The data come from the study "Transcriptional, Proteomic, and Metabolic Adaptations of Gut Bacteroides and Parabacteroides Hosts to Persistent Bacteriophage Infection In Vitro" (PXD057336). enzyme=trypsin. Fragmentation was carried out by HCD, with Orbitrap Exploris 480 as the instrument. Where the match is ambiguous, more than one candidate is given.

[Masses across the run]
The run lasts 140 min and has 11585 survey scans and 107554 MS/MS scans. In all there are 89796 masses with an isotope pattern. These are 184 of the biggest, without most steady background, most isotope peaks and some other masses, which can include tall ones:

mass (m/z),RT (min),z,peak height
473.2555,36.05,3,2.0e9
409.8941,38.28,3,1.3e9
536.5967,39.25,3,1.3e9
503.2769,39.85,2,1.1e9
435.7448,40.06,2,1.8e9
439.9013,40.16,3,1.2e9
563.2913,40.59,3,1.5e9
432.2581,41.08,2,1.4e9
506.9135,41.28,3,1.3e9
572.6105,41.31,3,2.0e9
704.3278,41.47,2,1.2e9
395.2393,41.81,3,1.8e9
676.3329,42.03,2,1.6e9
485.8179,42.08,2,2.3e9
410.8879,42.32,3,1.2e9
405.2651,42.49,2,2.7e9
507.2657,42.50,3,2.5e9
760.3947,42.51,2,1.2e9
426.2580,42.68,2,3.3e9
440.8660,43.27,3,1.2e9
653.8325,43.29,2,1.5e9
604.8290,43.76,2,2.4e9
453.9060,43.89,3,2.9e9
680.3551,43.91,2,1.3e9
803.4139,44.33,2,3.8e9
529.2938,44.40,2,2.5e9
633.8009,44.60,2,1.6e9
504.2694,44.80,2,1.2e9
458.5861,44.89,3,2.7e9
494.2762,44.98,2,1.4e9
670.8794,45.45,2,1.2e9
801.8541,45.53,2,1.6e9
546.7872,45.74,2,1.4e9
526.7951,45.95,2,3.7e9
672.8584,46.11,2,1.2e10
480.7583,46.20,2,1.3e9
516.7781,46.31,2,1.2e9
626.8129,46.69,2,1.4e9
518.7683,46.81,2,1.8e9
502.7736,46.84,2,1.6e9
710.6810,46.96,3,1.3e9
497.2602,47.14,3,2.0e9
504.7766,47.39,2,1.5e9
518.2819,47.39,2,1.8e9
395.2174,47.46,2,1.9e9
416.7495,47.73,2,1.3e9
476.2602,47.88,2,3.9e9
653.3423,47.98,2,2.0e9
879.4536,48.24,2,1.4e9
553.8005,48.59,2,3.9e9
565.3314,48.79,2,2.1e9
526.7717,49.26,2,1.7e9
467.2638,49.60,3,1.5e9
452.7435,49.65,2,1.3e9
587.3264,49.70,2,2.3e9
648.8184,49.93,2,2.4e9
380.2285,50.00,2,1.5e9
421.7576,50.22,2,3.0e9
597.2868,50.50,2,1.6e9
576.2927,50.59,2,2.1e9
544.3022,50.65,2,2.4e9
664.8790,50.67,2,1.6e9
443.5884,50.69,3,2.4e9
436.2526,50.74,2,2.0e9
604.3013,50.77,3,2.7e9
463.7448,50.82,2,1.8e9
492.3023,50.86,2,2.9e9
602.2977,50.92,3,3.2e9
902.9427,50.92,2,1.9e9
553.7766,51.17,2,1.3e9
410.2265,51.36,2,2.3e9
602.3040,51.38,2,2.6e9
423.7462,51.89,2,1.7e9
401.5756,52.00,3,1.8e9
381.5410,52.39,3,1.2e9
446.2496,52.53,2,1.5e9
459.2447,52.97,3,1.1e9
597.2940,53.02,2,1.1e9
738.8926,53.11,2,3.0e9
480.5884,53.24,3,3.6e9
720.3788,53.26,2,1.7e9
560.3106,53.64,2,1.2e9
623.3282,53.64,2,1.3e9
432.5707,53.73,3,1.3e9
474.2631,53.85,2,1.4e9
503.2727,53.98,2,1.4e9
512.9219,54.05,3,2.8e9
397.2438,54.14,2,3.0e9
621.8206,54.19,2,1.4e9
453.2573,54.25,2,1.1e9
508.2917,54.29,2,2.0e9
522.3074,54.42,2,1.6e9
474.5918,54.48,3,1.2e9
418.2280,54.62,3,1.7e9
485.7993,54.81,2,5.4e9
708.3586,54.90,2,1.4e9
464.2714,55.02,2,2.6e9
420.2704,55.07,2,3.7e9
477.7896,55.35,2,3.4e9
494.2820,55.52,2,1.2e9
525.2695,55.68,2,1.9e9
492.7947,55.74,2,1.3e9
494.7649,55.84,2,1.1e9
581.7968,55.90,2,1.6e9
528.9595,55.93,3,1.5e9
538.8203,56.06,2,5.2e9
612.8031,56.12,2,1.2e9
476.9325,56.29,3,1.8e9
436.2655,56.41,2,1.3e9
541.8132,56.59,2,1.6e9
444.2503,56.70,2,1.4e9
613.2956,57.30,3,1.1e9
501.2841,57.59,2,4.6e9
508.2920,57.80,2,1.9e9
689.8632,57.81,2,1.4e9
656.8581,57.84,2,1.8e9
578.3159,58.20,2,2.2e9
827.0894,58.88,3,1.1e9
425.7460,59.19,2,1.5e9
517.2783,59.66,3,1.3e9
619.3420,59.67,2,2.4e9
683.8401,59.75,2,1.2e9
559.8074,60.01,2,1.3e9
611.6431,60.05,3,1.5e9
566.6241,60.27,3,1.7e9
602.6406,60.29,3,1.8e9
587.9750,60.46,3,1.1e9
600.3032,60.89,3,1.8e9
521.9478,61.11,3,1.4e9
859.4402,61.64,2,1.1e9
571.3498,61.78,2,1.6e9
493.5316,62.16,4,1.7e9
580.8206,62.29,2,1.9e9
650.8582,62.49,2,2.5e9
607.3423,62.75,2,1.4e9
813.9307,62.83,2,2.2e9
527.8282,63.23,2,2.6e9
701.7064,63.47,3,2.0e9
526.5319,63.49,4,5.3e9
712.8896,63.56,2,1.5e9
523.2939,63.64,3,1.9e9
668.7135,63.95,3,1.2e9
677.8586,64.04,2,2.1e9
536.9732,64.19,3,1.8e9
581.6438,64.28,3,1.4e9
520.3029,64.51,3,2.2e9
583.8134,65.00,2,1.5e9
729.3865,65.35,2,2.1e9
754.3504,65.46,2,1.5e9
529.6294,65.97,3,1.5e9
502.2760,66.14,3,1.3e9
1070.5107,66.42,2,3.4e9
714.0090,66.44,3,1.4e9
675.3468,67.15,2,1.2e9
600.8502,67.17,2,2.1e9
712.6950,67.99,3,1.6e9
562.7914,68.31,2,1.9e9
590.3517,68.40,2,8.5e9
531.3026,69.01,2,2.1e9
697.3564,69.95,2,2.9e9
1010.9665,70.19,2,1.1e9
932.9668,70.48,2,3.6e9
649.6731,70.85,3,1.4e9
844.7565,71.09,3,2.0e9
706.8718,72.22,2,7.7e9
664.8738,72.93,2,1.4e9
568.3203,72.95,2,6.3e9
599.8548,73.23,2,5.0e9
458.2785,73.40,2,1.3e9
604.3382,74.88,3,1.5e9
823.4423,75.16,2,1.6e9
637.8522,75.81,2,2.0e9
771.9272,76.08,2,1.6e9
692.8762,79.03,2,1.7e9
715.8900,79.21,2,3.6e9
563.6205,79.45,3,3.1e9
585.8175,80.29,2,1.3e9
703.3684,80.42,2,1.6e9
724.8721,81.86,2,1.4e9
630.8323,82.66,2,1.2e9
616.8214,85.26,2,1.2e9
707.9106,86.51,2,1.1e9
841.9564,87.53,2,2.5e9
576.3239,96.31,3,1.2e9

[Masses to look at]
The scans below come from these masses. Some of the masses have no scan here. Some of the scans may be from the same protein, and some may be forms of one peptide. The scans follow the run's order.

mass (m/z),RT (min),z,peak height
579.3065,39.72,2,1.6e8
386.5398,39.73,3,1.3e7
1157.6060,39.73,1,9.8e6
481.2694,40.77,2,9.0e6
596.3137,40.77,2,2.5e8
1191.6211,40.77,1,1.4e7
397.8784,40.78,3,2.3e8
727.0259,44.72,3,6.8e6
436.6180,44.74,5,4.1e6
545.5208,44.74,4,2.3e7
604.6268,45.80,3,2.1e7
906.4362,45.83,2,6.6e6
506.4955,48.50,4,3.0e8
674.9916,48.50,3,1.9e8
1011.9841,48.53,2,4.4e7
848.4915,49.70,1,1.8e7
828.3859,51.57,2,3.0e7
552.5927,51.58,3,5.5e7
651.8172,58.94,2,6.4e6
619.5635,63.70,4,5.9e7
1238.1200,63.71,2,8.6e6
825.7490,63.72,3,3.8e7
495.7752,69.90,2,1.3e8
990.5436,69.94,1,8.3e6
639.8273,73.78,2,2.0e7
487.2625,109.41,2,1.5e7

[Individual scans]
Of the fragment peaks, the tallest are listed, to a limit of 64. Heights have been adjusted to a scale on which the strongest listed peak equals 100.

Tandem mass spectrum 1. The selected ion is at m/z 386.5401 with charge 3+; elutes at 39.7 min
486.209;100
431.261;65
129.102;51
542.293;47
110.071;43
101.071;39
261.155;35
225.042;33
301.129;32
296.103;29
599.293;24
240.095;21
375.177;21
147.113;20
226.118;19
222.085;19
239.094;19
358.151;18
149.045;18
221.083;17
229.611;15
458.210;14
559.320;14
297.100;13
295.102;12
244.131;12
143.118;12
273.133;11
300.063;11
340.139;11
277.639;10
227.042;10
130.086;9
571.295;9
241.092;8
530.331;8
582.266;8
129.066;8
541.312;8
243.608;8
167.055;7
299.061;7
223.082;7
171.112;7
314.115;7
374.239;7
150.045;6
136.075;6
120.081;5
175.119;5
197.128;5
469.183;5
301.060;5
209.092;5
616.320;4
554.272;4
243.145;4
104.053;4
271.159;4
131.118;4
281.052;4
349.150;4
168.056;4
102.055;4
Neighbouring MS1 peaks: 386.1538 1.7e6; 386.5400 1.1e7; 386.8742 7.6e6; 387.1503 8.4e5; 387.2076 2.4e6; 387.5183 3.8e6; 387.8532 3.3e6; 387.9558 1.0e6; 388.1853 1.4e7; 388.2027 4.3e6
Peak identities:
101.07,imm Q
110.07,imm H
129.10,y(1)-H2O
130.09,y(1)-NH3
136.08,imm Y
143.12,internal-GL-CO
147.11,y(1)
171.11,internal-GL
243.15,y(2)-H2O
243.61,b(4) 2+
244.13,y(2)-NH3
261.16,y(2)
273.13,a(2)
301.13,b(2)
340.14,b(3)-H2O
349.15,internal-YGQ
358.15,b(3)
374.24,y(3)
431.26,y(4)
469.18,b(4)-NH3
486.21,b(4)
542.29,y(5)-NH3
559.32,y(5)
571.30,a(5)
582.27,b(5)-NH3
599.29,b(5)
Peptide call: HYGQLQGLNK [firm, 99%]

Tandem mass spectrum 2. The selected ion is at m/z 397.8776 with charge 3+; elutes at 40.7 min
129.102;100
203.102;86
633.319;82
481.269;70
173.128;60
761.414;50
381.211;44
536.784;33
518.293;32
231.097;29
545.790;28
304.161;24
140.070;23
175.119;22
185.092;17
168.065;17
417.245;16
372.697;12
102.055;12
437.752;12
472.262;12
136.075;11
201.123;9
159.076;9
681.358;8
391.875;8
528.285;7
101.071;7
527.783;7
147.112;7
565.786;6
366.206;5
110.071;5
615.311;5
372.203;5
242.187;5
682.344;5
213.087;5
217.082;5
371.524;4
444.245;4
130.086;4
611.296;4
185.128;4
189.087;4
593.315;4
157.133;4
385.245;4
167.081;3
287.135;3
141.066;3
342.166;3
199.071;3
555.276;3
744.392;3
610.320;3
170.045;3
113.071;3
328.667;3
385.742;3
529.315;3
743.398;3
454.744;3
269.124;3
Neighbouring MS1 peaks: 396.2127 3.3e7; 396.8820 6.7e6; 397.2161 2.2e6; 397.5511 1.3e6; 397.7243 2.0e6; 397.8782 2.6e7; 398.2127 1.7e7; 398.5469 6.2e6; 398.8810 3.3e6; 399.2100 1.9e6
Peak identities:
102.06,imm E
173.13,internal-SL-CO
175.12,y(1)
189.09,internal-ES-CO
199.07,internal-ES-H2O
201.12,internal-SL
203.10,a(2)
213.09,b(2)-H2O
217.08,internal-ES
231.10,b(2)
242.19,internal-LK
287.14,y(2)-NH3
304.16,y(2)
328.67,b(6)-H2O 2+
372.20,y(6)-H2O 2+
372.70,y(6)-NH3 2+
381.21,y(6) 2+
391.88,precursor-H2O 3+
417.25,y(3)
437.75,y(7) 2+
444.25,internal-SLKD
472.26,y(8)-H2O 2+
481.27,y(8) 2+
518.29,y(4)
536.78,y(9)-H2O 2+
545.79,y(9) 2+
615.31,y(5)-H2O
633.32,y(5)
743.40,y(6)-H2O
744.39,y(6)-NH3
761.41,y(6)
Peptide call: TESLKDTIER [firm, 99%]

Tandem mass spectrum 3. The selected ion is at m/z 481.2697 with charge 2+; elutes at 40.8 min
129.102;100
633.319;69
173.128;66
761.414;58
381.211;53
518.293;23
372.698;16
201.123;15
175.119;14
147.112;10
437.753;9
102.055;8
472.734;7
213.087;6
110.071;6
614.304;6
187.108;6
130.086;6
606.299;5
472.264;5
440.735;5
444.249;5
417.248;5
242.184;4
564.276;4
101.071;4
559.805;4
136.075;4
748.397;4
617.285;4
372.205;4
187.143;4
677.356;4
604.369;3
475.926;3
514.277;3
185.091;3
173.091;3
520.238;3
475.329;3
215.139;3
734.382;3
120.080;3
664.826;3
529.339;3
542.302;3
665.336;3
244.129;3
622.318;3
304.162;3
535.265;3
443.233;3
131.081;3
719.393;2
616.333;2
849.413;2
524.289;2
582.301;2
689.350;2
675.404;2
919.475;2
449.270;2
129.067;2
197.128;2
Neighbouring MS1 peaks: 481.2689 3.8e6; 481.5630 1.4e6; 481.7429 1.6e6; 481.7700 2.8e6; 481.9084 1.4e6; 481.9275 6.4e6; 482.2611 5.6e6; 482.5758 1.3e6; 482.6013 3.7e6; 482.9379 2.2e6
Compared with scan 2, this peptide measures about 230.09 Da lighter. The two peak together, so the shorter may have broken off the longer in the ion source. The peaks in common include scan 2's y(1), y(2), y(3), y(4), y(5), y(6), y(6) 2+ and y(7) 2+.
Peak identities:
102.06,imm E
173.13,a(2)
175.12,y(1)
187.14,internal-TI-CO
197.13,internal-TI-H2O
201.12,b(2)
215.14,internal-TI
242.18,internal-LK
244.13,internal-KD
304.16,y(2)
372.21,y(6)-H2O 2+
372.70,y(6)-NH3 2+
381.21,y(6) 2+
417.25,y(3)
437.75,y(7) 2+
444.25,b(4)
472.26,precursor-H2O 2+
518.29,y(4)
633.32,y(5)
761.41,y(6)
Peptide call: SLKDTIER [firm, 99%]

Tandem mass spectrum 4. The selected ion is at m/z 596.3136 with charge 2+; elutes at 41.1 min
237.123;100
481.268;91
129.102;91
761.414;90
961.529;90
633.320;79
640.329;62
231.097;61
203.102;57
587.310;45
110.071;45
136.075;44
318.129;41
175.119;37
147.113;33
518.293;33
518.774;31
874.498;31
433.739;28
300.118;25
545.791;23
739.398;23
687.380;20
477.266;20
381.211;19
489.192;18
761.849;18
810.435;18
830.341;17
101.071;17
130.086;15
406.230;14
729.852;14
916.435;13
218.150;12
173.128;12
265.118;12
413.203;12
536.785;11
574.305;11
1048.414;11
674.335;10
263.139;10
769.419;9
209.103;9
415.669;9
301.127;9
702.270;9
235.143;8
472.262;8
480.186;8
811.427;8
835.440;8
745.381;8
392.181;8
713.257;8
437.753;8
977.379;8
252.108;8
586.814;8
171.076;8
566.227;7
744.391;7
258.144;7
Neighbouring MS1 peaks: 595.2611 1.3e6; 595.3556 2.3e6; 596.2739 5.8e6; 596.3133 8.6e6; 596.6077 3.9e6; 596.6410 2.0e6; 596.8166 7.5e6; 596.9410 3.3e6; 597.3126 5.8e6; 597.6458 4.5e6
The same neutral mass as scan 2, in a different charge state and at about the same time. Recurring here: that scan's y(1), y(4), y(5), y(6), y(6) 2+, y(7) 2+, y(8) 2+ and y(9) 2+.
Peak identities:
175.12,y(1)
203.10,a(2)
231.10,b(2)
300.12,b(3)-H2O
318.13,b(3)
381.21,y(6) 2+
413.20,b(4)-H2O
437.75,y(7) 2+
472.26,y(8)-H2O 2+
481.27,y(8) 2+
518.29,y(4)
536.79,y(9)-H2O 2+
545.79,y(9) 2+
587.31,precursor-H2O 2+
633.32,y(5)
674.34,b(6)
744.39,y(6)-NH3
761.41,y(6)
874.50,y(7)
961.53,y(8)
Peptide call: TESLKDTIER [firm, 99%]
Probably mixed in: TYGGHGEQM[Oxidation]AVYASTAK/3 at m/z 596.27, with y(1) 147.11, y(2) 218.15, b(2) 265.12, y(4) 406.23, y(5) 477.27, y(6) 640.33, y(7) 739.40, y(8) 810.44, b(8) 830.34, b(9) 977.38, b(10) 1048.41

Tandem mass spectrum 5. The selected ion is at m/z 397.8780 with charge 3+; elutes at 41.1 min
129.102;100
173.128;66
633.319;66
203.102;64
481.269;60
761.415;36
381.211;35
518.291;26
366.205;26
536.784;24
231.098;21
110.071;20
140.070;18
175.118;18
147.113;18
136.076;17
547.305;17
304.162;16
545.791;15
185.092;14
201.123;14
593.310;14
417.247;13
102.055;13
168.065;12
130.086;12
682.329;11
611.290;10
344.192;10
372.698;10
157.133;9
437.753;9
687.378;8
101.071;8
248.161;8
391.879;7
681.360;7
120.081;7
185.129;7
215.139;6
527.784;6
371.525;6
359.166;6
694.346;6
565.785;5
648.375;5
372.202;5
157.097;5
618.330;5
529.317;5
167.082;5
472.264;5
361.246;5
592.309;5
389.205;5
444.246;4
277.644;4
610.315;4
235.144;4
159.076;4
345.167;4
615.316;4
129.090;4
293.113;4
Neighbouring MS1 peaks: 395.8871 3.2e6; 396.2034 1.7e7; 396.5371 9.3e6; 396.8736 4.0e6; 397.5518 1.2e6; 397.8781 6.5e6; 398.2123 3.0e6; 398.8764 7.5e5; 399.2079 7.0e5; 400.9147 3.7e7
The same neutral mass as scan 4, in a different charge state and at about the same time. Recurring here: that scan's y(1), y(4), y(5), y(6), y(6) 2+, y(7) 2+, y(8) 2+ and y(9) 2+.
Peak identities:
102.06,imm E
173.13,internal-SL-CO
175.12,y(1)
201.12,internal-SL
203.10,a(2)
215.14,internal-TI
231.10,b(2)
304.16,y(2)
372.20,y(6)-H2O 2+
372.70,y(6)-NH3 2+
381.21,y(6) 2+
391.88,precursor-H2O 3+
417.25,y(3)
437.75,y(7) 2+
444.25,internal-SLKD
472.26,y(8)-H2O 2+
481.27,y(8) 2+
518.29,y(4)
536.78,y(9)-H2O 2+
545.79,y(9) 2+
633.32,y(5)
761.42,y(6)
Peptide call: TESLKDTIER [firm, 99%]

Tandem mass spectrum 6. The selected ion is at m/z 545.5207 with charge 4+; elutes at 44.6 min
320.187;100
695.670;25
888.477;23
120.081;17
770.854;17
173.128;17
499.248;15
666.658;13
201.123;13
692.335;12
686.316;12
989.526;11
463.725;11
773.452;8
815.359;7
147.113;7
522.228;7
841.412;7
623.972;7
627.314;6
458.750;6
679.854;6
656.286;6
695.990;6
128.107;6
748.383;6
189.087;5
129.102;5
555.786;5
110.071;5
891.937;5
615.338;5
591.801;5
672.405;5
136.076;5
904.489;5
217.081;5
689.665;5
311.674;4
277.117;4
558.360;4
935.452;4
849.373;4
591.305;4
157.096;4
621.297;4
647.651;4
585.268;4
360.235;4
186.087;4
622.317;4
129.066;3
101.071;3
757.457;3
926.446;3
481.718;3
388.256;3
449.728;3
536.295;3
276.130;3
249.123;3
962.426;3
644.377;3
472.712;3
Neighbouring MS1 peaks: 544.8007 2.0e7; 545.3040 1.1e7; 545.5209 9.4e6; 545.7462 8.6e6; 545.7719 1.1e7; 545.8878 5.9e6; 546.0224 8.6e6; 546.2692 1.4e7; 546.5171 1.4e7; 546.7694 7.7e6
Peak identities:
110.07,imm H
136.08,imm Y
311.67,y(5)-NH3 2+
320.19,y(5) 2+
463.73,b(8) 2+
499.25,b(9) 2+
522.23,b(4)
555.79,b(10) 2+
591.31,b(11) 2+
591.80,y(10) 2+
621.30,b(5)
627.31,y(11) 2+
692.34,b(6)
770.85,b(14) 2+
926.45,b(8)
Peptide call: RSYDVAPHALAEDDPRNPR [good, 90%]
Probably mixed in: VTDTNGLAAVK/2 at m/z 544.80, with y(1) 147.11, b(2) 201.12, y(4) 388.26, y(6) 558.36, y(7) 672.41, y(8) 773.45, y(9) 888.48, y(10) 989.53

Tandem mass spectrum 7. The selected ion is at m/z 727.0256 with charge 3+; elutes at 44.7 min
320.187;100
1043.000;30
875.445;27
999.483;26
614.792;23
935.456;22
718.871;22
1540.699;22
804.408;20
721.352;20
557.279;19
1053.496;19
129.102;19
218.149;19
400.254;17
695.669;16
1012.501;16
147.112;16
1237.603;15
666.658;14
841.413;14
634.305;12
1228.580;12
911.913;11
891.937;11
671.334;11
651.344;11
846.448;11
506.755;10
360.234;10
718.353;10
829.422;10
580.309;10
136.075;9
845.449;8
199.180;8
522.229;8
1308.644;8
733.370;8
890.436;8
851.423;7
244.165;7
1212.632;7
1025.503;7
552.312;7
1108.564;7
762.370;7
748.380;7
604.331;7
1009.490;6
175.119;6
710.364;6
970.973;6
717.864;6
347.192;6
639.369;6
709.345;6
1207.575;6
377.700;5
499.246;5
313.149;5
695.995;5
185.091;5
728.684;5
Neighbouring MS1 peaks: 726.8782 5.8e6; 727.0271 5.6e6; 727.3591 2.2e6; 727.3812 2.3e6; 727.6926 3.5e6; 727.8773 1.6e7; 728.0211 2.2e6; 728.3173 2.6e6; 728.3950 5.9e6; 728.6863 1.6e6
Same neutral mass as scan 6, at another charge and at about the same time. Recurring here: that scan's b(4), b(9) 2+ and y(5) 2+.
Peak identities:
136.08,imm Y
175.12,y(1)
320.19,y(5) 2+
377.70,y(6) 2+
499.25,b(9) 2+
522.23,b(4)
639.37,y(5)
721.35,precursor-NH3 3+
829.42,y(15) 2+
1540.70,b(14)
Peptide call: RSYDVAPHALAEDDPRNPR [good, 90%]
Probably mixed in: LLDTHAAEGTVEAK/2 at m/z 727.88, with y(1) 147.11, y(2) 218.15, y(3) 347.19, b(5) 580.31, y(6) 604.33, b(6) 651.34, y(7) 733.37, y(8) 804.41, b(8) 851.42, y(9) 875.45, b(10) 1009.49, y(10) 1012.50, b(11) 1108.56, y(12) 1228.58, b(12) 1237.60, b(13) 1308.64

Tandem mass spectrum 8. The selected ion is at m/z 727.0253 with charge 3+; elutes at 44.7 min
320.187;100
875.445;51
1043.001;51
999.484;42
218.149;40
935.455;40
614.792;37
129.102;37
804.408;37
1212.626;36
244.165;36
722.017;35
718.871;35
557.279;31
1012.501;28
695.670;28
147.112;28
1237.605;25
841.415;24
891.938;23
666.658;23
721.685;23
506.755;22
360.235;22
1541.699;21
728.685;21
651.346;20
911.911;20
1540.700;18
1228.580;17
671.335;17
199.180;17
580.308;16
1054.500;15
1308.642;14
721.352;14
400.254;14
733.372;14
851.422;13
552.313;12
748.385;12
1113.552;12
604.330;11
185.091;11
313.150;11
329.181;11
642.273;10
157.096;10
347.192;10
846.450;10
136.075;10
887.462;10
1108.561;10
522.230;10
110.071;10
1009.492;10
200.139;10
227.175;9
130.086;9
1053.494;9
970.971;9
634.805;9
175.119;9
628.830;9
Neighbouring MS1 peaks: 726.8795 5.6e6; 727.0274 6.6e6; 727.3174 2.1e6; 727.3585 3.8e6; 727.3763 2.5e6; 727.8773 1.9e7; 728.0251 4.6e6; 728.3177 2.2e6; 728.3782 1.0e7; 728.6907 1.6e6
The same precursor as scan 7 and at about the same time. Shared peaks include that scan's b(4), b(14), y(1) and y(5) 2+.
Peak identities:
110.07,imm H
136.08,imm Y
175.12,y(1)
320.19,y(5) 2+
522.23,b(4)
721.35,precursor-NH3 3+
721.69,precursor-NH3 3+ M+1
722.02,precursor-NH3 3+ M+2
851.42,y(7)-H2O
1540.70,b(14)
1541.70,b(14) M+1
Peptide call: RSYDVAPHALAEDDPRNPR [tentative, 60%]
Probably mixed in: LLDTHAAEGTVEAK/2 at m/z 727.88, with y(1) 147.11, y(2) 218.15, b(2) 227.18, y(3) 347.19, b(5) 580.31, y(6) 604.33, b(6) 651.35, y(7) 733.37, y(8) 804.41, y(9) 875.45, b(10) 1009.49, y(10) 1012.50, b(11) 1108.56, y(11) 1113.55, y(12) 1228.58, b(12) 1237.61, b(13) 1308.64

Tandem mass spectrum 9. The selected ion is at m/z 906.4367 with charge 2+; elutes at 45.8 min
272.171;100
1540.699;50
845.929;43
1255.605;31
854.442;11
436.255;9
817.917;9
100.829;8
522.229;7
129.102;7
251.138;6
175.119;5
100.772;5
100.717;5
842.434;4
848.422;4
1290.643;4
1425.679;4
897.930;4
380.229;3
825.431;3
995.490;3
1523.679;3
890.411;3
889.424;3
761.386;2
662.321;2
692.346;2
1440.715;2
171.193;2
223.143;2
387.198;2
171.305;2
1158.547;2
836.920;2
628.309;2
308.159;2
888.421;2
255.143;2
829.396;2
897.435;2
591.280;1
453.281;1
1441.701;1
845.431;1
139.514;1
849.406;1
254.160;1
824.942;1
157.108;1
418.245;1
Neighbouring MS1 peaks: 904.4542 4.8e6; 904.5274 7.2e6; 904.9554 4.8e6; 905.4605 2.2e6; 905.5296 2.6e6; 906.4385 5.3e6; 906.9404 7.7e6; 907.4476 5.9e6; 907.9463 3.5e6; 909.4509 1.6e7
Against scan 7, this peptide measures about 367.20 Da lighter. Recurring here: scan 7's b(4), b(14) and y(1). Shifted by that mass: that scan's y(5) to 272.17 (y(2) here).
Peak identities:
157.11,y(1)-H2O
175.12,y(1)
254.16,y(2)-H2O
255.14,y(2)-NH3
272.17,y(2)
387.20,y(3)
522.23,b(4)
897.44,precursor-H2O 2+
897.93,precursor-NH3 2+
1290.64,y(12)
1425.68,b(13)
1523.68,b(14)-NH3
1540.70,b(14)
Peptide call: RSYDVAPHALAEDDPR [good, 90%]

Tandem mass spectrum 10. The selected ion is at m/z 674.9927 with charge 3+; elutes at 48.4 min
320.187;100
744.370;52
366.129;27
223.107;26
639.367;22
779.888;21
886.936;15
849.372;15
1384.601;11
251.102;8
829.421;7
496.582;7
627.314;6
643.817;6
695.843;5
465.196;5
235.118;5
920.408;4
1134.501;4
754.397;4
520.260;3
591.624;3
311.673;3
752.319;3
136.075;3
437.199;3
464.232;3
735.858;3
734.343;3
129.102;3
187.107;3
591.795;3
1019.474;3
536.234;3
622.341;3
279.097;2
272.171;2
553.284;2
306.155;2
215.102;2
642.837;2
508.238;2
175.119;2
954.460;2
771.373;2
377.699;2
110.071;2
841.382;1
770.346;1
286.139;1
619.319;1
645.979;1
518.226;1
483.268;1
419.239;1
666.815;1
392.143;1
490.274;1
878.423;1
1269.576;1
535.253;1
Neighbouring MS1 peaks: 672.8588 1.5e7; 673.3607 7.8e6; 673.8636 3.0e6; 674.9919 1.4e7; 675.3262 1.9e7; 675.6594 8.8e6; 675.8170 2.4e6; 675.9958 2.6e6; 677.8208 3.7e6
Relative to scan 6, the neutral mass is about 156.10 Da lighter. Shared peaks include that scan's y(5) 2+, y(10) 2+ and y(11) 2+. Shifted by that mass: scan 6's b(4) to 366.13 (b(3) here), b(5) to 465.20 (b(4) here), b(6) to 536.23 (b(5) here), b(8) to 770.35 (b(7) here).
Peak identities:
110.07,imm H
136.08,imm Y
175.12,y(1)
187.11,internal-DV-CO
215.10,internal-DV
223.11,a(2)
235.12,internal-PH
251.10,b(2)
272.17,y(2)
279.10,internal-YD
286.14,internal-DVA
306.16,internal-APH
311.67,y(5)-NH3 2+
320.19,y(5) 2+
366.13,b(3)
377.70,y(6) 2+
419.24,internal-PHAL
437.20,a(4)
465.20,b(4)
490.27,internal-PHALA
508.24,a(5)
518.23,b(5)-H2O
535.25,y(9) 2+
536.23,b(5)
553.28,y(15) 3+
591.62,y(16) 3+
591.80,y(10) 2+
619.32,internal-PHALAE
622.34,y(5)-NH3
627.31,y(11) 2+
639.37,y(5)
645.98,y(17) 3+
695.84,y(12) 2+
735.86,y(13)-NH3 2+
744.37,y(13) 2+
754.40,y(6)
770.35,b(7)
771.37,y(14)-NH3 2+
779.89,y(14) 2+
829.42,y(15) 2+
841.38,b(8)
878.42,y(16)-NH3 2+
886.94,y(16) 2+
954.46,b(9)
1269.58,b(12)
1384.60,b(13)
Peptide call: SYDVAPHALAEDDPRNPR [firm, 99%]

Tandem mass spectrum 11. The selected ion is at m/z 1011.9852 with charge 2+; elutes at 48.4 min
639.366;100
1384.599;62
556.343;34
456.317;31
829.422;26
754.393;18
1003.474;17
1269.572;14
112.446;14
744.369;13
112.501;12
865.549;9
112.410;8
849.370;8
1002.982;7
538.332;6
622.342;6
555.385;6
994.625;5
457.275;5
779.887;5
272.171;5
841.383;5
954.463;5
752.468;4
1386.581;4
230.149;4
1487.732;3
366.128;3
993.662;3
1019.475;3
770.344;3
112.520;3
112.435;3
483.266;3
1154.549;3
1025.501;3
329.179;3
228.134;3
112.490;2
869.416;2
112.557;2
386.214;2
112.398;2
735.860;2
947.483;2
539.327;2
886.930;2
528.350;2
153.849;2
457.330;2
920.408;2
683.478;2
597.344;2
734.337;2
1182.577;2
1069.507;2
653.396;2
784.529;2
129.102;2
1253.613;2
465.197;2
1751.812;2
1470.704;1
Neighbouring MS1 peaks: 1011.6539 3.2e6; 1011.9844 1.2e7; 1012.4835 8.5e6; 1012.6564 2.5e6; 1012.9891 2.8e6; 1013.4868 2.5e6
The same neutral mass as scan 10, at another charge and at about the same time. Shared peaks include scan 10's b(13), y(2), y(5), y(6), y(13) 2+, y(14) 2+, y(15) 2+ and y(16) 2+.
Peak identities:
272.17,y(2)
366.13,b(3)
386.21,y(3)
465.20,b(4)
622.34,y(5)-NH3
639.37,y(5)
735.86,y(13)-NH3 2+
744.37,y(13) 2+
754.39,y(6)
770.34,b(7)
779.89,y(14) 2+
829.42,y(15) 2+
841.38,b(8)
869.42,y(7)
886.93,y(16) 2+
954.46,b(9)
1002.98,precursor-H2O 2+
1003.47,precursor-NH3 2+
1025.50,b(10)
1069.51,y(9)
1154.55,b(11)
1182.58,y(10)
1253.61,y(11)
1269.57,b(12)
1384.60,b(13)
1470.70,y(13)-NH3
1487.73,y(13)
Peptide call: SYDVAPHALAEDDPRNPR [firm, 99%]

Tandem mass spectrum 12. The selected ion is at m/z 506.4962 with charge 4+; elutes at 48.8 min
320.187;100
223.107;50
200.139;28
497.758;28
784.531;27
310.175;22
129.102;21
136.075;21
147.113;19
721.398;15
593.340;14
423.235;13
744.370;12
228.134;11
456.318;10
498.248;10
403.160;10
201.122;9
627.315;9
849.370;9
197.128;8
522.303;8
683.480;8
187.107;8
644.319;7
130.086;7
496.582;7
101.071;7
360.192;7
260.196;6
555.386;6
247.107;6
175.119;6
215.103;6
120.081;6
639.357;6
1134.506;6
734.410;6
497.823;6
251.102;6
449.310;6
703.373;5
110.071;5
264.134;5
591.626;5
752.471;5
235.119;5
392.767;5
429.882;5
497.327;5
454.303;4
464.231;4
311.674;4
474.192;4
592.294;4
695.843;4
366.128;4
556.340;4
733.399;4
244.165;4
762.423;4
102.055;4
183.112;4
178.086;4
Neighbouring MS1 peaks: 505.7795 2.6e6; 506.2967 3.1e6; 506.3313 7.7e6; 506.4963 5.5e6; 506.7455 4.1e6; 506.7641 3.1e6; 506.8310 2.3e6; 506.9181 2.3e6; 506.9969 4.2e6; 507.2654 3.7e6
Same neutral mass as scan 10, in a different charge state and at about the same time. Recurring here: that scan's b(2), b(3), y(1), y(5) 2+, y(11) 2+, y(12) 2+, y(13) 2+ and y(16) 3+.
Peak identities:
102.06,imm E
110.07,imm H
136.08,imm Y
175.12,y(1)
223.11,a(2)
251.10,b(2)
311.67,y(5)-NH3 2+
320.19,y(5) 2+
366.13,b(3)
464.23,y(12) 3+
496.58,y(13) 3+
591.63,y(16) 3+
627.32,y(11) 2+
695.84,y(12) 2+
744.37,y(13) 2+
Peptide call: SYDVAPHALAEDDPRNPR [good, 90%]
Probably mixed in: NLTKVPVLK/2 at m/z 506.33, with y(1) 147.11, b(2) 228.13, y(2) 260.20, y(4) 456.32, y(5) 555.39, b(5) 556.34, y(6) 683.48, y(7) 784.53

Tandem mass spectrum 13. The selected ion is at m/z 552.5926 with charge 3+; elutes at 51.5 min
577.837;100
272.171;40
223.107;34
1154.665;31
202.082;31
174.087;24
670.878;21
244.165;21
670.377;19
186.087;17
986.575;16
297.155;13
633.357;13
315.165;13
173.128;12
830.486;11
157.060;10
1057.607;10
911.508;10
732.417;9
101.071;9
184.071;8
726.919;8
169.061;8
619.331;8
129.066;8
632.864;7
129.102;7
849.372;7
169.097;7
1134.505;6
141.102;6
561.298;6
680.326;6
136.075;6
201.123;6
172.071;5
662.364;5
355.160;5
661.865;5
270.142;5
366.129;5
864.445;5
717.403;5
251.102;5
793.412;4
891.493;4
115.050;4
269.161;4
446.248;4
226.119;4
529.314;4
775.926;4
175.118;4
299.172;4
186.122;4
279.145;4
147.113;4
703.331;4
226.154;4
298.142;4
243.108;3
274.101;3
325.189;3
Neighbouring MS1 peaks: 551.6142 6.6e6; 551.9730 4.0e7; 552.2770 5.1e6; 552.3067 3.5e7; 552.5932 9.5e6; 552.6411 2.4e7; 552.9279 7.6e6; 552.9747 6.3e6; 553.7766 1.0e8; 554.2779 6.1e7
Against scan 9, this peptide measures about 156.10 Da lighter. Shared peaks include scan 9's y(1) and y(2). Shifted by that mass: scan 9's b(4) to 366.13 (b(3) here).
Peak identities:
136.08,imm Y
175.12,y(1)
223.11,a(2)
251.10,b(2)
272.17,y(2)
366.13,b(3)
703.33,y(13) 2+
Peptide call: SYDVAPHALAEDDPR [good, 90%]
Probably mixed in: NSIGQPAGVIRPGYPK/3 at m/z 551.97, with y(1) 147.11, b(2) 202.08, y(2) 244.17, b(3) 315.17, y(5) 561.30, y(6) 717.40, y(7) 830.49, y(9) 986.58, y(10) 1057.61, y(11) 1154.67

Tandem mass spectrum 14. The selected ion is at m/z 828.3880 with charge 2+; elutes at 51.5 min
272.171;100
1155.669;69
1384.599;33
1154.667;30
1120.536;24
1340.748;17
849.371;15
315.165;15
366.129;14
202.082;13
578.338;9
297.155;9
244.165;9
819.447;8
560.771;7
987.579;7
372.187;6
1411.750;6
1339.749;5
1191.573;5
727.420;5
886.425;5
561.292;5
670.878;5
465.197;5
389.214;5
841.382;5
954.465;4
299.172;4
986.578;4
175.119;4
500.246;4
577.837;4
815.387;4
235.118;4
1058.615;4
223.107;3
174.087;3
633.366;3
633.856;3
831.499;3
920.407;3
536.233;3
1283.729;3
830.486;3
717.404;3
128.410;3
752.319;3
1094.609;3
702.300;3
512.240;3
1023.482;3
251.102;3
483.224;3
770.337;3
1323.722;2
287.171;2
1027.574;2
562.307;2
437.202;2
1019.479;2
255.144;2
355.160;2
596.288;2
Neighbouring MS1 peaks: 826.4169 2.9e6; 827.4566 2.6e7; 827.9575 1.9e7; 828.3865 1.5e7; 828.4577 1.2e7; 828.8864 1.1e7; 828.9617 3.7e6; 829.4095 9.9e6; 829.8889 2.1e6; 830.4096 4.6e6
Same neutral mass as scan 13, at another charge and at about the same time. Shared peaks include that scan's b(2), b(3), y(1) and y(2).
Peak identities:
175.12,y(1)
223.11,a(2)
235.12,internal-PH
251.10,b(2)
255.14,y(2)-NH3
272.17,y(2)
366.13,b(3)
437.20,a(4)
465.20,b(4)
512.24,y(9) 2+
536.23,b(5)
560.77,y(10) 2+
596.29,y(11) 2+
702.30,y(6)
770.34,b(7)
815.39,y(7)
841.38,b(8)
886.43,y(8)
954.47,b(9)
1023.48,y(9)
1120.54,y(10)
1191.57,y(11)
1384.60,b(13)
Peptide call: SYDVAPHALAEDDPR [firm, 99%]
Probably mixed in: NSIGQPAGVIRPGYPK/2 at m/z 827.46, with b(2) 202.08, y(2) 244.17, b(3) 315.17, b(4) 372.19, b(5) 500.25, y(6) 717.40, y(7) 830.49, y(9) 986.58, y(11) 1154.67, y(13) 1339.75

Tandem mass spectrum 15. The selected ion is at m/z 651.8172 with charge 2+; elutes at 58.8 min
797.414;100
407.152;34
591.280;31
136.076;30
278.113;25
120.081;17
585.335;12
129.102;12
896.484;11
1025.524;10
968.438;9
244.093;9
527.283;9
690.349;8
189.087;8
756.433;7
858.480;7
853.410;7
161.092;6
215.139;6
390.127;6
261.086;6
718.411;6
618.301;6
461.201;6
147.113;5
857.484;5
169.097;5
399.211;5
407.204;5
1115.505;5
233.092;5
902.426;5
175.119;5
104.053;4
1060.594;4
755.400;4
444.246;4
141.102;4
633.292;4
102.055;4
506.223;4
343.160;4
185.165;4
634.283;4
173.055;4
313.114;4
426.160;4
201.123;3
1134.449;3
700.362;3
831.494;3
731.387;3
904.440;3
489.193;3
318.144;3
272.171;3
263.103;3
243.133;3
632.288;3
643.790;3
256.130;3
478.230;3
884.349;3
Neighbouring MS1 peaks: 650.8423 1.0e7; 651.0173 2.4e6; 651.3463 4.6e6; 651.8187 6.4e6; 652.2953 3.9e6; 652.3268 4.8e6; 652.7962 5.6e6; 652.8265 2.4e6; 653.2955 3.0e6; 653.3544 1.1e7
Peak identities:
102.06,imm E
136.08,imm Y
175.12,y(1)
215.14,internal-EL-CO
243.13,internal-EL
244.09,internal-NE
261.09,b(2)-NH3
272.17,y(2)
278.11,b(2)
343.16,internal-NEV
390.13,b(3)-NH3
399.21,y(7) 2+
407.15,b(3)
478.23,a(4)
489.19,b(4)-NH3
506.22,b(4)
585.34,y(5)
700.36,y(6)
797.41,y(7)
896.48,y(8)
1025.52,y(9)
Peptide call: YNEVPDAELPR [firm, 99%]
Probably mixed in: TSFDYVPEM[Oxidation]AK/2 at m/z 652.29, with y(1) 147.11, b(2) 189.09, y(5) 591.28, y(6) 690.35, y(7) 853.41, y(8) 968.44, y(9) 1115.51

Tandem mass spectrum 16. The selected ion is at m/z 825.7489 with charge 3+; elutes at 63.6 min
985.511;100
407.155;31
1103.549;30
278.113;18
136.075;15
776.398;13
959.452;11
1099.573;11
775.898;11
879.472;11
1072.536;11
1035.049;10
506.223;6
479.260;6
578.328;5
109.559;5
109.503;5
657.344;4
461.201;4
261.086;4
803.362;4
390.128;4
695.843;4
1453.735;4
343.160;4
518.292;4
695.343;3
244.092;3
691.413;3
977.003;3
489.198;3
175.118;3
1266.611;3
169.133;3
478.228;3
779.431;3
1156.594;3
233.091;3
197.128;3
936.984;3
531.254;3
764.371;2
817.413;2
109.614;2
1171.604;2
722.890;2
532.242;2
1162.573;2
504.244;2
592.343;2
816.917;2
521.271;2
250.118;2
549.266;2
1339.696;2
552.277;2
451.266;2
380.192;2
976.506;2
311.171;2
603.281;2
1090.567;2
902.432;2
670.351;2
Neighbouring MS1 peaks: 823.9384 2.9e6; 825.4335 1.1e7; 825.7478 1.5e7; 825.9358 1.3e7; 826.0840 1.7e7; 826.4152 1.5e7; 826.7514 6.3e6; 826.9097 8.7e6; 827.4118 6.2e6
Compared with scan 15, the neutral mass is about 1172.61 Da heavier. Recurring here: scan 15's b(2), b(3), b(4) and y(1). Moved by the same mass, divided by the ion's charge: that scan's y(7) 2+ to 985.51 (y(17) 2+ here).
Peak identities:
136.08,imm Y
175.12,y(1)
244.09,internal-NE
250.12,a(2)
261.09,b(2)-NH3
278.11,b(2)
343.16,internal-NEV
390.13,b(3)-NH3
407.16,b(3)
478.23,a(4)
489.20,b(4)-NH3
506.22,b(4)
518.29,y(4)
603.28,b(5)
722.89,y(12) 2+
779.43,y(13) 2+
879.47,y(15) 2+
936.98,y(16) 2+
976.51,y(17)-H2O 2+
977.00,y(17)-NH3 2+
985.51,y(17) 2+
1035.05,y(18) 2+
1090.57,y(9)
1099.57,y(19) 2+
1156.59,y(20) 2+
1266.61,b(11)-H2O
Peptide call: YNEVPDAELPRTESLKDTIER [firm, 99%]
Probably mixed in: VPGGPAVIGVAEAENNR/2 at m/z 825.43, with b(2) 197.13, b(4) 311.17, b(6) 479.26, y(4) 532.24, b(7) 578.33, b(8) 691.41, y(7) 803.36, y(8) 902.43, y(9) 959.45, y(10) 1072.54, y(11) 1171.60, y(13) 1339.70, y(15) 1453.74

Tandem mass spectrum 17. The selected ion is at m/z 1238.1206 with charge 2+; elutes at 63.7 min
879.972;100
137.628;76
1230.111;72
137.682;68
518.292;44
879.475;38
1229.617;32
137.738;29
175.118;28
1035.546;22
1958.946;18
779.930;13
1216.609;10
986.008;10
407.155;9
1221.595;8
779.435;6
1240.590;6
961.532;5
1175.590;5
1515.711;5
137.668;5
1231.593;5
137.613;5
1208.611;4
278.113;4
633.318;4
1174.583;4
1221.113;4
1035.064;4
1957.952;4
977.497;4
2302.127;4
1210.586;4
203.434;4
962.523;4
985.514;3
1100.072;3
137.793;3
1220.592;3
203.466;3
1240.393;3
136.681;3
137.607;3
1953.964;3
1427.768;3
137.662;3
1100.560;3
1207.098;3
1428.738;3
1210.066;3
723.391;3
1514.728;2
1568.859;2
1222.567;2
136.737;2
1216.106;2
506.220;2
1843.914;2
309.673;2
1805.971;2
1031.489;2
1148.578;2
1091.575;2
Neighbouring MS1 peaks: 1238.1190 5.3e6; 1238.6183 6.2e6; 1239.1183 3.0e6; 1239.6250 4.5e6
The same neutral mass as scan 16, in a different charge state and at about the same time. Shared peaks include scan 16's b(3), b(4), y(1), y(4), y(13) 2+, y(15) 2+, y(17) 2+ and y(18) 2+.
Peak identities:
175.12,y(1)
278.11,b(2)
407.16,b(3)
506.22,b(4)
518.29,y(4)
633.32,y(5)
779.44,y(13) 2+
879.48,y(15) 2+
961.53,y(8)
985.51,y(17) 2+
1031.49,b(9)
1035.06,y(18) 2+
1174.58,y(10)-NH3
1175.59,y(10)-NH3 M+1
1229.62,precursor-NH3 2+
1230.11,precursor-NH3 2+ M+1
1427.77,y(12)-NH3
1514.73,b(13)
1957.95,b(17)
Peptide call: YNEVPDAELPRTESLKDTIER [firm, 99%]

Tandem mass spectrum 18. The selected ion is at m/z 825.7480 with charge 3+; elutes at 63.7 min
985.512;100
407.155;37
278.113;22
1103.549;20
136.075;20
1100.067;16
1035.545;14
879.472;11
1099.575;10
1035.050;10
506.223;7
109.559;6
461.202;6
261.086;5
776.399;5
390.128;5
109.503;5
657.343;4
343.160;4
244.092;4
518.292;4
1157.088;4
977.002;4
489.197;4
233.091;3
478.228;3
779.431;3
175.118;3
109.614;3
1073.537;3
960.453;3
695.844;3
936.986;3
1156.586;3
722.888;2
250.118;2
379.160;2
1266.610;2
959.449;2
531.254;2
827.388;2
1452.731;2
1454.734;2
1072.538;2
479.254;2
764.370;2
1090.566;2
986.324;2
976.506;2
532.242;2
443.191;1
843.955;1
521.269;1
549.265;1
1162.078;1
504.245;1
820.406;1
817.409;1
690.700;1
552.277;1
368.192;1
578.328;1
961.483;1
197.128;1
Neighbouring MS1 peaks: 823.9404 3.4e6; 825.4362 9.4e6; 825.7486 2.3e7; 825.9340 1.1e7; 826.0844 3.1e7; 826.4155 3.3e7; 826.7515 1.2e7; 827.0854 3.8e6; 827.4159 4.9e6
The same precursor as scan 16 and at about the same time. The peaks in common include scan 16's y(12) 2+, y(13) 2+, y(15) 2+, y(16) 2+, y(17) 2+, y(18) 2+, y(19) 2+ and y(20) 2+.
Peak identities:
136.08,imm Y
175.12,y(1)
244.09,internal-NE
250.12,a(2)
261.09,b(2)-NH3
278.11,b(2)
343.16,internal-NEV
379.16,a(3)
390.13,b(3)-NH3
407.16,b(3)
478.23,a(4)
489.20,b(4)-NH3
506.22,b(4)
518.29,y(4)
722.89,y(12) 2+
779.43,y(13) 2+
843.96,y(14) 2+
879.47,y(15) 2+
936.99,y(16) 2+
976.51,y(17)-H2O 2+
977.00,y(17)-NH3 2+
985.51,y(17) 2+
1035.05,y(18) 2+
1035.55,y(18) 2+ M+1
1073.54,y(9)-NH3
1090.57,y(9)
1099.58,y(19) 2+
1156.59,y(20) 2+
1157.09,y(20) 2+ M+1
1266.61,b(11)-H2O
Peptide call: YNEVPDAELPRTESLKDTIER [firm, 99%]
Probably mixed in: VPGGPAVIGVAEAENNR/2 at m/z 825.43, with b(2) 197.13, y(4) 532.24, b(7) 578.33, y(9) 959.45, y(10) 1072.54

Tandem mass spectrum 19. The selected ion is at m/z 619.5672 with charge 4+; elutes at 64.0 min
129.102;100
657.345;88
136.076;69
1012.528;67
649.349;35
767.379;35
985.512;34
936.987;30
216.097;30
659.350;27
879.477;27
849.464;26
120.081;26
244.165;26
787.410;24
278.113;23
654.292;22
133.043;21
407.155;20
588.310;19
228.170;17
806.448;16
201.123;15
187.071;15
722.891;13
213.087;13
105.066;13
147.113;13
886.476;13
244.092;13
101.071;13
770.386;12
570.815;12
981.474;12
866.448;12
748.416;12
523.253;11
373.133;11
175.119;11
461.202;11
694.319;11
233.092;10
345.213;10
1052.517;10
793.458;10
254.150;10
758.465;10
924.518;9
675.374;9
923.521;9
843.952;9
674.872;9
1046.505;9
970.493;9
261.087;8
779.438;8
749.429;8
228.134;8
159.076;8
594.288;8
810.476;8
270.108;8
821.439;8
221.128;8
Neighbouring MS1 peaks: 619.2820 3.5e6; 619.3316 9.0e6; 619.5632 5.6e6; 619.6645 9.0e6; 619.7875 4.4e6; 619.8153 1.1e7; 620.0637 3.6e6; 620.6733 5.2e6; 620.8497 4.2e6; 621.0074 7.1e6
The same neutral mass as scan 17, at another charge and at about the same time. Recurring here: that scan's b(2), b(3), y(1), y(13) 2+, y(15) 2+ and y(17) 2+.
Peak identities:
136.08,imm Y
175.12,y(1)
261.09,b(2)-NH3
278.11,b(2)
407.16,b(3)
657.35,y(17) 3+
722.89,y(12) 2+
779.44,y(13) 2+
843.95,y(14) 2+
879.48,y(15) 2+
936.99,y(16) 2+
985.51,y(17) 2+
Peptide call: YNEVPDAELPRTESLKDTIER [good, 90%]
Probably mixed in: QLKPETLC[Carbamidomethyl]VQAGWTPK/3 at m/z 619.33, with y(1) 147.11, y(2) 244.17, y(3) 345.21, y(5) 588.31, y(6) 659.35, y(7) 787.41, b(7) 810.48, y(8) 886.48, y(9) 1046.51

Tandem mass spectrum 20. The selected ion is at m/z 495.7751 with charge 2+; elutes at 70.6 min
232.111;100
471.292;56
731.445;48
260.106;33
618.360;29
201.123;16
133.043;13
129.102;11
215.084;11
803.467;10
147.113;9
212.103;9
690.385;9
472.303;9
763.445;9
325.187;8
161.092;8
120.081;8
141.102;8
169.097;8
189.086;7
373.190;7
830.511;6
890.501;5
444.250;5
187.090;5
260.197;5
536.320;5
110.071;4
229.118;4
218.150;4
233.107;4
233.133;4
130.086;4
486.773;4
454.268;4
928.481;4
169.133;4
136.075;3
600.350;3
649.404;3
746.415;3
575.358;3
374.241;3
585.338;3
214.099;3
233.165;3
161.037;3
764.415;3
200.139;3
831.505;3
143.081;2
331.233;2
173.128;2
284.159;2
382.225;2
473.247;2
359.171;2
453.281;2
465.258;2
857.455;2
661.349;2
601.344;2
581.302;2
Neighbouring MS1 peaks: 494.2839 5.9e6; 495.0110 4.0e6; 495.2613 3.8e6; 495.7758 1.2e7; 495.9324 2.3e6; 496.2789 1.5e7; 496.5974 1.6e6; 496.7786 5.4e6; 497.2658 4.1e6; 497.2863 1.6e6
Peak identities:
120.08,imm F
129.10,y(1)-H2O
130.09,y(1)-NH3
133.04,a(1)
147.11,y(1)
212.10,internal-PN
232.11,a(2)
260.11,b(2)
260.20,y(2)
325.19,internal-PNL
359.17,internal-FPN
373.19,b(3)
374.24,y(3)
453.28,y(4)-H2O
454.27,y(4)-NH3
471.29,y(4)
486.77,precursor-H2O 2+
618.36,y(5)
731.45,y(6)
830.51,y(7)
Peptide call: C[Carbamidomethyl]VIFPNLK [firm, 99%]

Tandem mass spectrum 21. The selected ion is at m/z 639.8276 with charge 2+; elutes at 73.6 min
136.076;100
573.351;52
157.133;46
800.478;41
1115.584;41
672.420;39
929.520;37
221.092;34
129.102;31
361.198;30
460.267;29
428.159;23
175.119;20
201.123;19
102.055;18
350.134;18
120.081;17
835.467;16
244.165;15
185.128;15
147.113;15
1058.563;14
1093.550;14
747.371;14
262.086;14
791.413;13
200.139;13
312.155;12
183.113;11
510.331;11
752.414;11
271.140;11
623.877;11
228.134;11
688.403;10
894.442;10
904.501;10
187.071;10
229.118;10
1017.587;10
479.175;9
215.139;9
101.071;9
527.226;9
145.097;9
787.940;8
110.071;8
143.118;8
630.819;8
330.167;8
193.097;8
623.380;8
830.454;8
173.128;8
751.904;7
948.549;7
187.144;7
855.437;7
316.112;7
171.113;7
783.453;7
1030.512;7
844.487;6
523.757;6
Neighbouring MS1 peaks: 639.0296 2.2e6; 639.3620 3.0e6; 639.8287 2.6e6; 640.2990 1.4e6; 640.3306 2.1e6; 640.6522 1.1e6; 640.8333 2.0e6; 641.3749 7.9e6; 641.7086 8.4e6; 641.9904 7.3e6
Peak identities:
101.07,imm Q
102.06,imm E
136.08,imm Y
175.12,y(1)
187.07,internal-GE
193.10,a(2)
200.14,internal-QV-CO
221.09,b(2)
228.13,internal-QV
316.11,internal-GEE
350.13,b(3)
361.20,y(2)
460.27,y(3)
479.18,b(4)
573.35,y(4)
630.82,precursor-H2O 2+
672.42,y(5)
783.45,y(6)-NH3
800.48,y(6)
929.52,y(7)
1058.56,y(8)
1115.58,y(9)
Peptide call: YGEEQVLVWR [firm, 99%]

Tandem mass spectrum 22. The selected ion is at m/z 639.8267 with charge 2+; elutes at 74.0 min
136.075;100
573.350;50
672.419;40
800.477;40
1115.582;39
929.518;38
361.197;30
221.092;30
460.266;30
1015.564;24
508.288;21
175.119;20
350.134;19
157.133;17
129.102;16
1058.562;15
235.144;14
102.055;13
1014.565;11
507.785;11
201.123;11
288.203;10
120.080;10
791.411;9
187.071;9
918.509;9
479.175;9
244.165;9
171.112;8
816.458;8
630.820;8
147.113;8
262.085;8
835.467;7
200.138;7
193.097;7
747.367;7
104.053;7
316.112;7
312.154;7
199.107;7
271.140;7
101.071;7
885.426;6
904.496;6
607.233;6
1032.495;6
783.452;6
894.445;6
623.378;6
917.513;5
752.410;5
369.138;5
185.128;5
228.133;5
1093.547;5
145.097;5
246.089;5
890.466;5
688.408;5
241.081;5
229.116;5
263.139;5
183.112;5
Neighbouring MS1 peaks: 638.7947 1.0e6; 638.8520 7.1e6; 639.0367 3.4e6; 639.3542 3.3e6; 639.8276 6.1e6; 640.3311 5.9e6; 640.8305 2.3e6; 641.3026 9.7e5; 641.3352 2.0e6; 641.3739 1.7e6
The same precursor as scan 21 and at about the same time. The peaks in common include that scan's y(2), y(3), y(4), y(5), y(6), y(7), y(8) and y(9).
Peak identities:
101.07,imm Q
102.06,imm E
136.08,imm Y
175.12,y(1)
187.07,internal-GE
193.10,a(2)
200.14,internal-QV-CO
221.09,b(2)
228.13,internal-QV
316.11,internal-GEE
350.13,b(3)
361.20,y(2)
460.27,y(3)
479.18,b(4)
573.35,y(4)
607.23,b(5)
630.82,precursor-H2O 2+
672.42,y(5)
783.45,y(6)-NH3
800.48,y(6)
929.52,y(7)
1058.56,y(8)
1115.58,y(9)
Peptide call: YGEEQVLVWR [firm, 99%]

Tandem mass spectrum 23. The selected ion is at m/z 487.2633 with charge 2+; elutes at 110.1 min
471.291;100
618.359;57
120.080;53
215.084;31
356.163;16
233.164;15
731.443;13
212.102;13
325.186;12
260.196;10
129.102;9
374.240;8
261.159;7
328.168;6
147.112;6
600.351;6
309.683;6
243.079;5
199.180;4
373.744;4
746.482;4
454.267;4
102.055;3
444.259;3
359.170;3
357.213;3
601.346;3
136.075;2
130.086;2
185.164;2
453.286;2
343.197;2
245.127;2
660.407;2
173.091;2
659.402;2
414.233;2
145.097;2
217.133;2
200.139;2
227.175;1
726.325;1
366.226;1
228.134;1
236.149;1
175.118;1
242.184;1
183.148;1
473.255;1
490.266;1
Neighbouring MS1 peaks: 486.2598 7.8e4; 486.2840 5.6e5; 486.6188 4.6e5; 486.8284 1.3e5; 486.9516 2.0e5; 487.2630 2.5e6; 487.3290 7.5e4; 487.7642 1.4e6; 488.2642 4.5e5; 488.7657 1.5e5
Compared with scan 20, the neutral mass is about 17.02 Da lighter. Recurring here: that scan's y(1), y(2), y(3), y(4), y(5) and y(6). Moved by the same mass: that scan's b(2) to 243.08, b(3) to 356.16.
Peak identities:
120.08,imm F
129.10,y(1)-H2O
130.09,y(1)-NH3
147.11,y(1)
200.14,internal-NL-CO
212.10,internal-PN
215.08,a(2)
217.13,internal-FP-CO
228.13,internal-NL
233.16,internal-IF-CO
236.15,y(4) 2+
242.18,y(2)-H2O
243.08,b(2)
245.13,internal-FP
260.20,y(2)
261.16,internal-IF
309.68,y(5) 2+
325.19,internal-PNL
328.17,a(3)
356.16,b(3)
357.21,y(3)-NH3
359.17,internal-FPN
366.23,y(6) 2+
374.24,y(3)
454.27,y(4)-NH3
471.29,y(4)
618.36,y(5)
731.44,y(6)
Peptide call: C[Pyro-carbamidomethyl]VIFPNLK [fair, 75%]

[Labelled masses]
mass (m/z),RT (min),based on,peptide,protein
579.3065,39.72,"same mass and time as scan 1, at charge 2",HYGQLQGLNK,gpmA
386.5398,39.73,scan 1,HYGQLQGLNK,gpmA
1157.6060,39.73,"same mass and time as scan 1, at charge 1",HYGQLQGLNK,gpmA
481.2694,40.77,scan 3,SLKDTIER,gpmA
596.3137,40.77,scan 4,TESLKDTIER,gpmA
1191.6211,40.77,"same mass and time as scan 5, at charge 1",TESLKDTIER,gpmA
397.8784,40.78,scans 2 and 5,TESLKDTIER,gpmA
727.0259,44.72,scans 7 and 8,RSYDVAPHALAEDDPRNPR,gpmA
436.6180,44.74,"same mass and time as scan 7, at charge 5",RSYDVAPHALAEDDPRNPR,gpmA
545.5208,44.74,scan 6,RSYDVAPHALAEDDPRNPR,gpmA
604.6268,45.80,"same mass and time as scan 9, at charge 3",RSYDVAPHALAEDDPR,gpmA
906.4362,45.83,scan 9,RSYDVAPHALAEDDPR,gpmA
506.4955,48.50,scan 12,SYDVAPHALAEDDPRNPR,gpmA
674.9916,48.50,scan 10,SYDVAPHALAEDDPRNPR,gpmA
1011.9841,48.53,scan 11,SYDVAPHALAEDDPRNPR,gpmA
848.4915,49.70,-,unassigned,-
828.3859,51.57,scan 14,SYDVAPHALAEDDPR,gpmA
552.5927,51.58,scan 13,SYDVAPHALAEDDPR,gpmA
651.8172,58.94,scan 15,YNEVPDAELPR,gpmA
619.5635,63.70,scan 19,YNEVPDAELPRTESLKDTIER,gpmA
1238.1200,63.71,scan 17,YNEVPDAELPRTESLKDTIER,gpmA
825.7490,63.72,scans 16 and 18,YNEVPDAELPRTESLKDTIER,gpmA
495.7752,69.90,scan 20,C[Carbamidomethyl]VIFPNLK,gpmA
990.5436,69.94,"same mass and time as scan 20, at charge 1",C[Carbamidomethyl]VIFPNLK,gpmA
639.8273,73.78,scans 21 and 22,YGEEQVLVWR,gpmA
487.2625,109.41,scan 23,C[Pyro-carbamidomethyl]VIFPNLK (uncertain),"gpmA, if the peptide is right"

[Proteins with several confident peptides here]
- Scans 1, 2, 3, 4, 5, 6, 7, 9, 10, 11, 12, 13, 14, 15, 16, 17, 18, 19, 20, 21 and 22: 11 peptides of 2,3-bisphosphoglycerate-dependent phosphoglycerate mutase (gpmA, A0A3E4L1F6, Bacteroides intestinalis). These scans cover residues 89-98, 105-133, 138-158 and 165-172 of its 247 residues. Scans 8 and 23 may belong here too.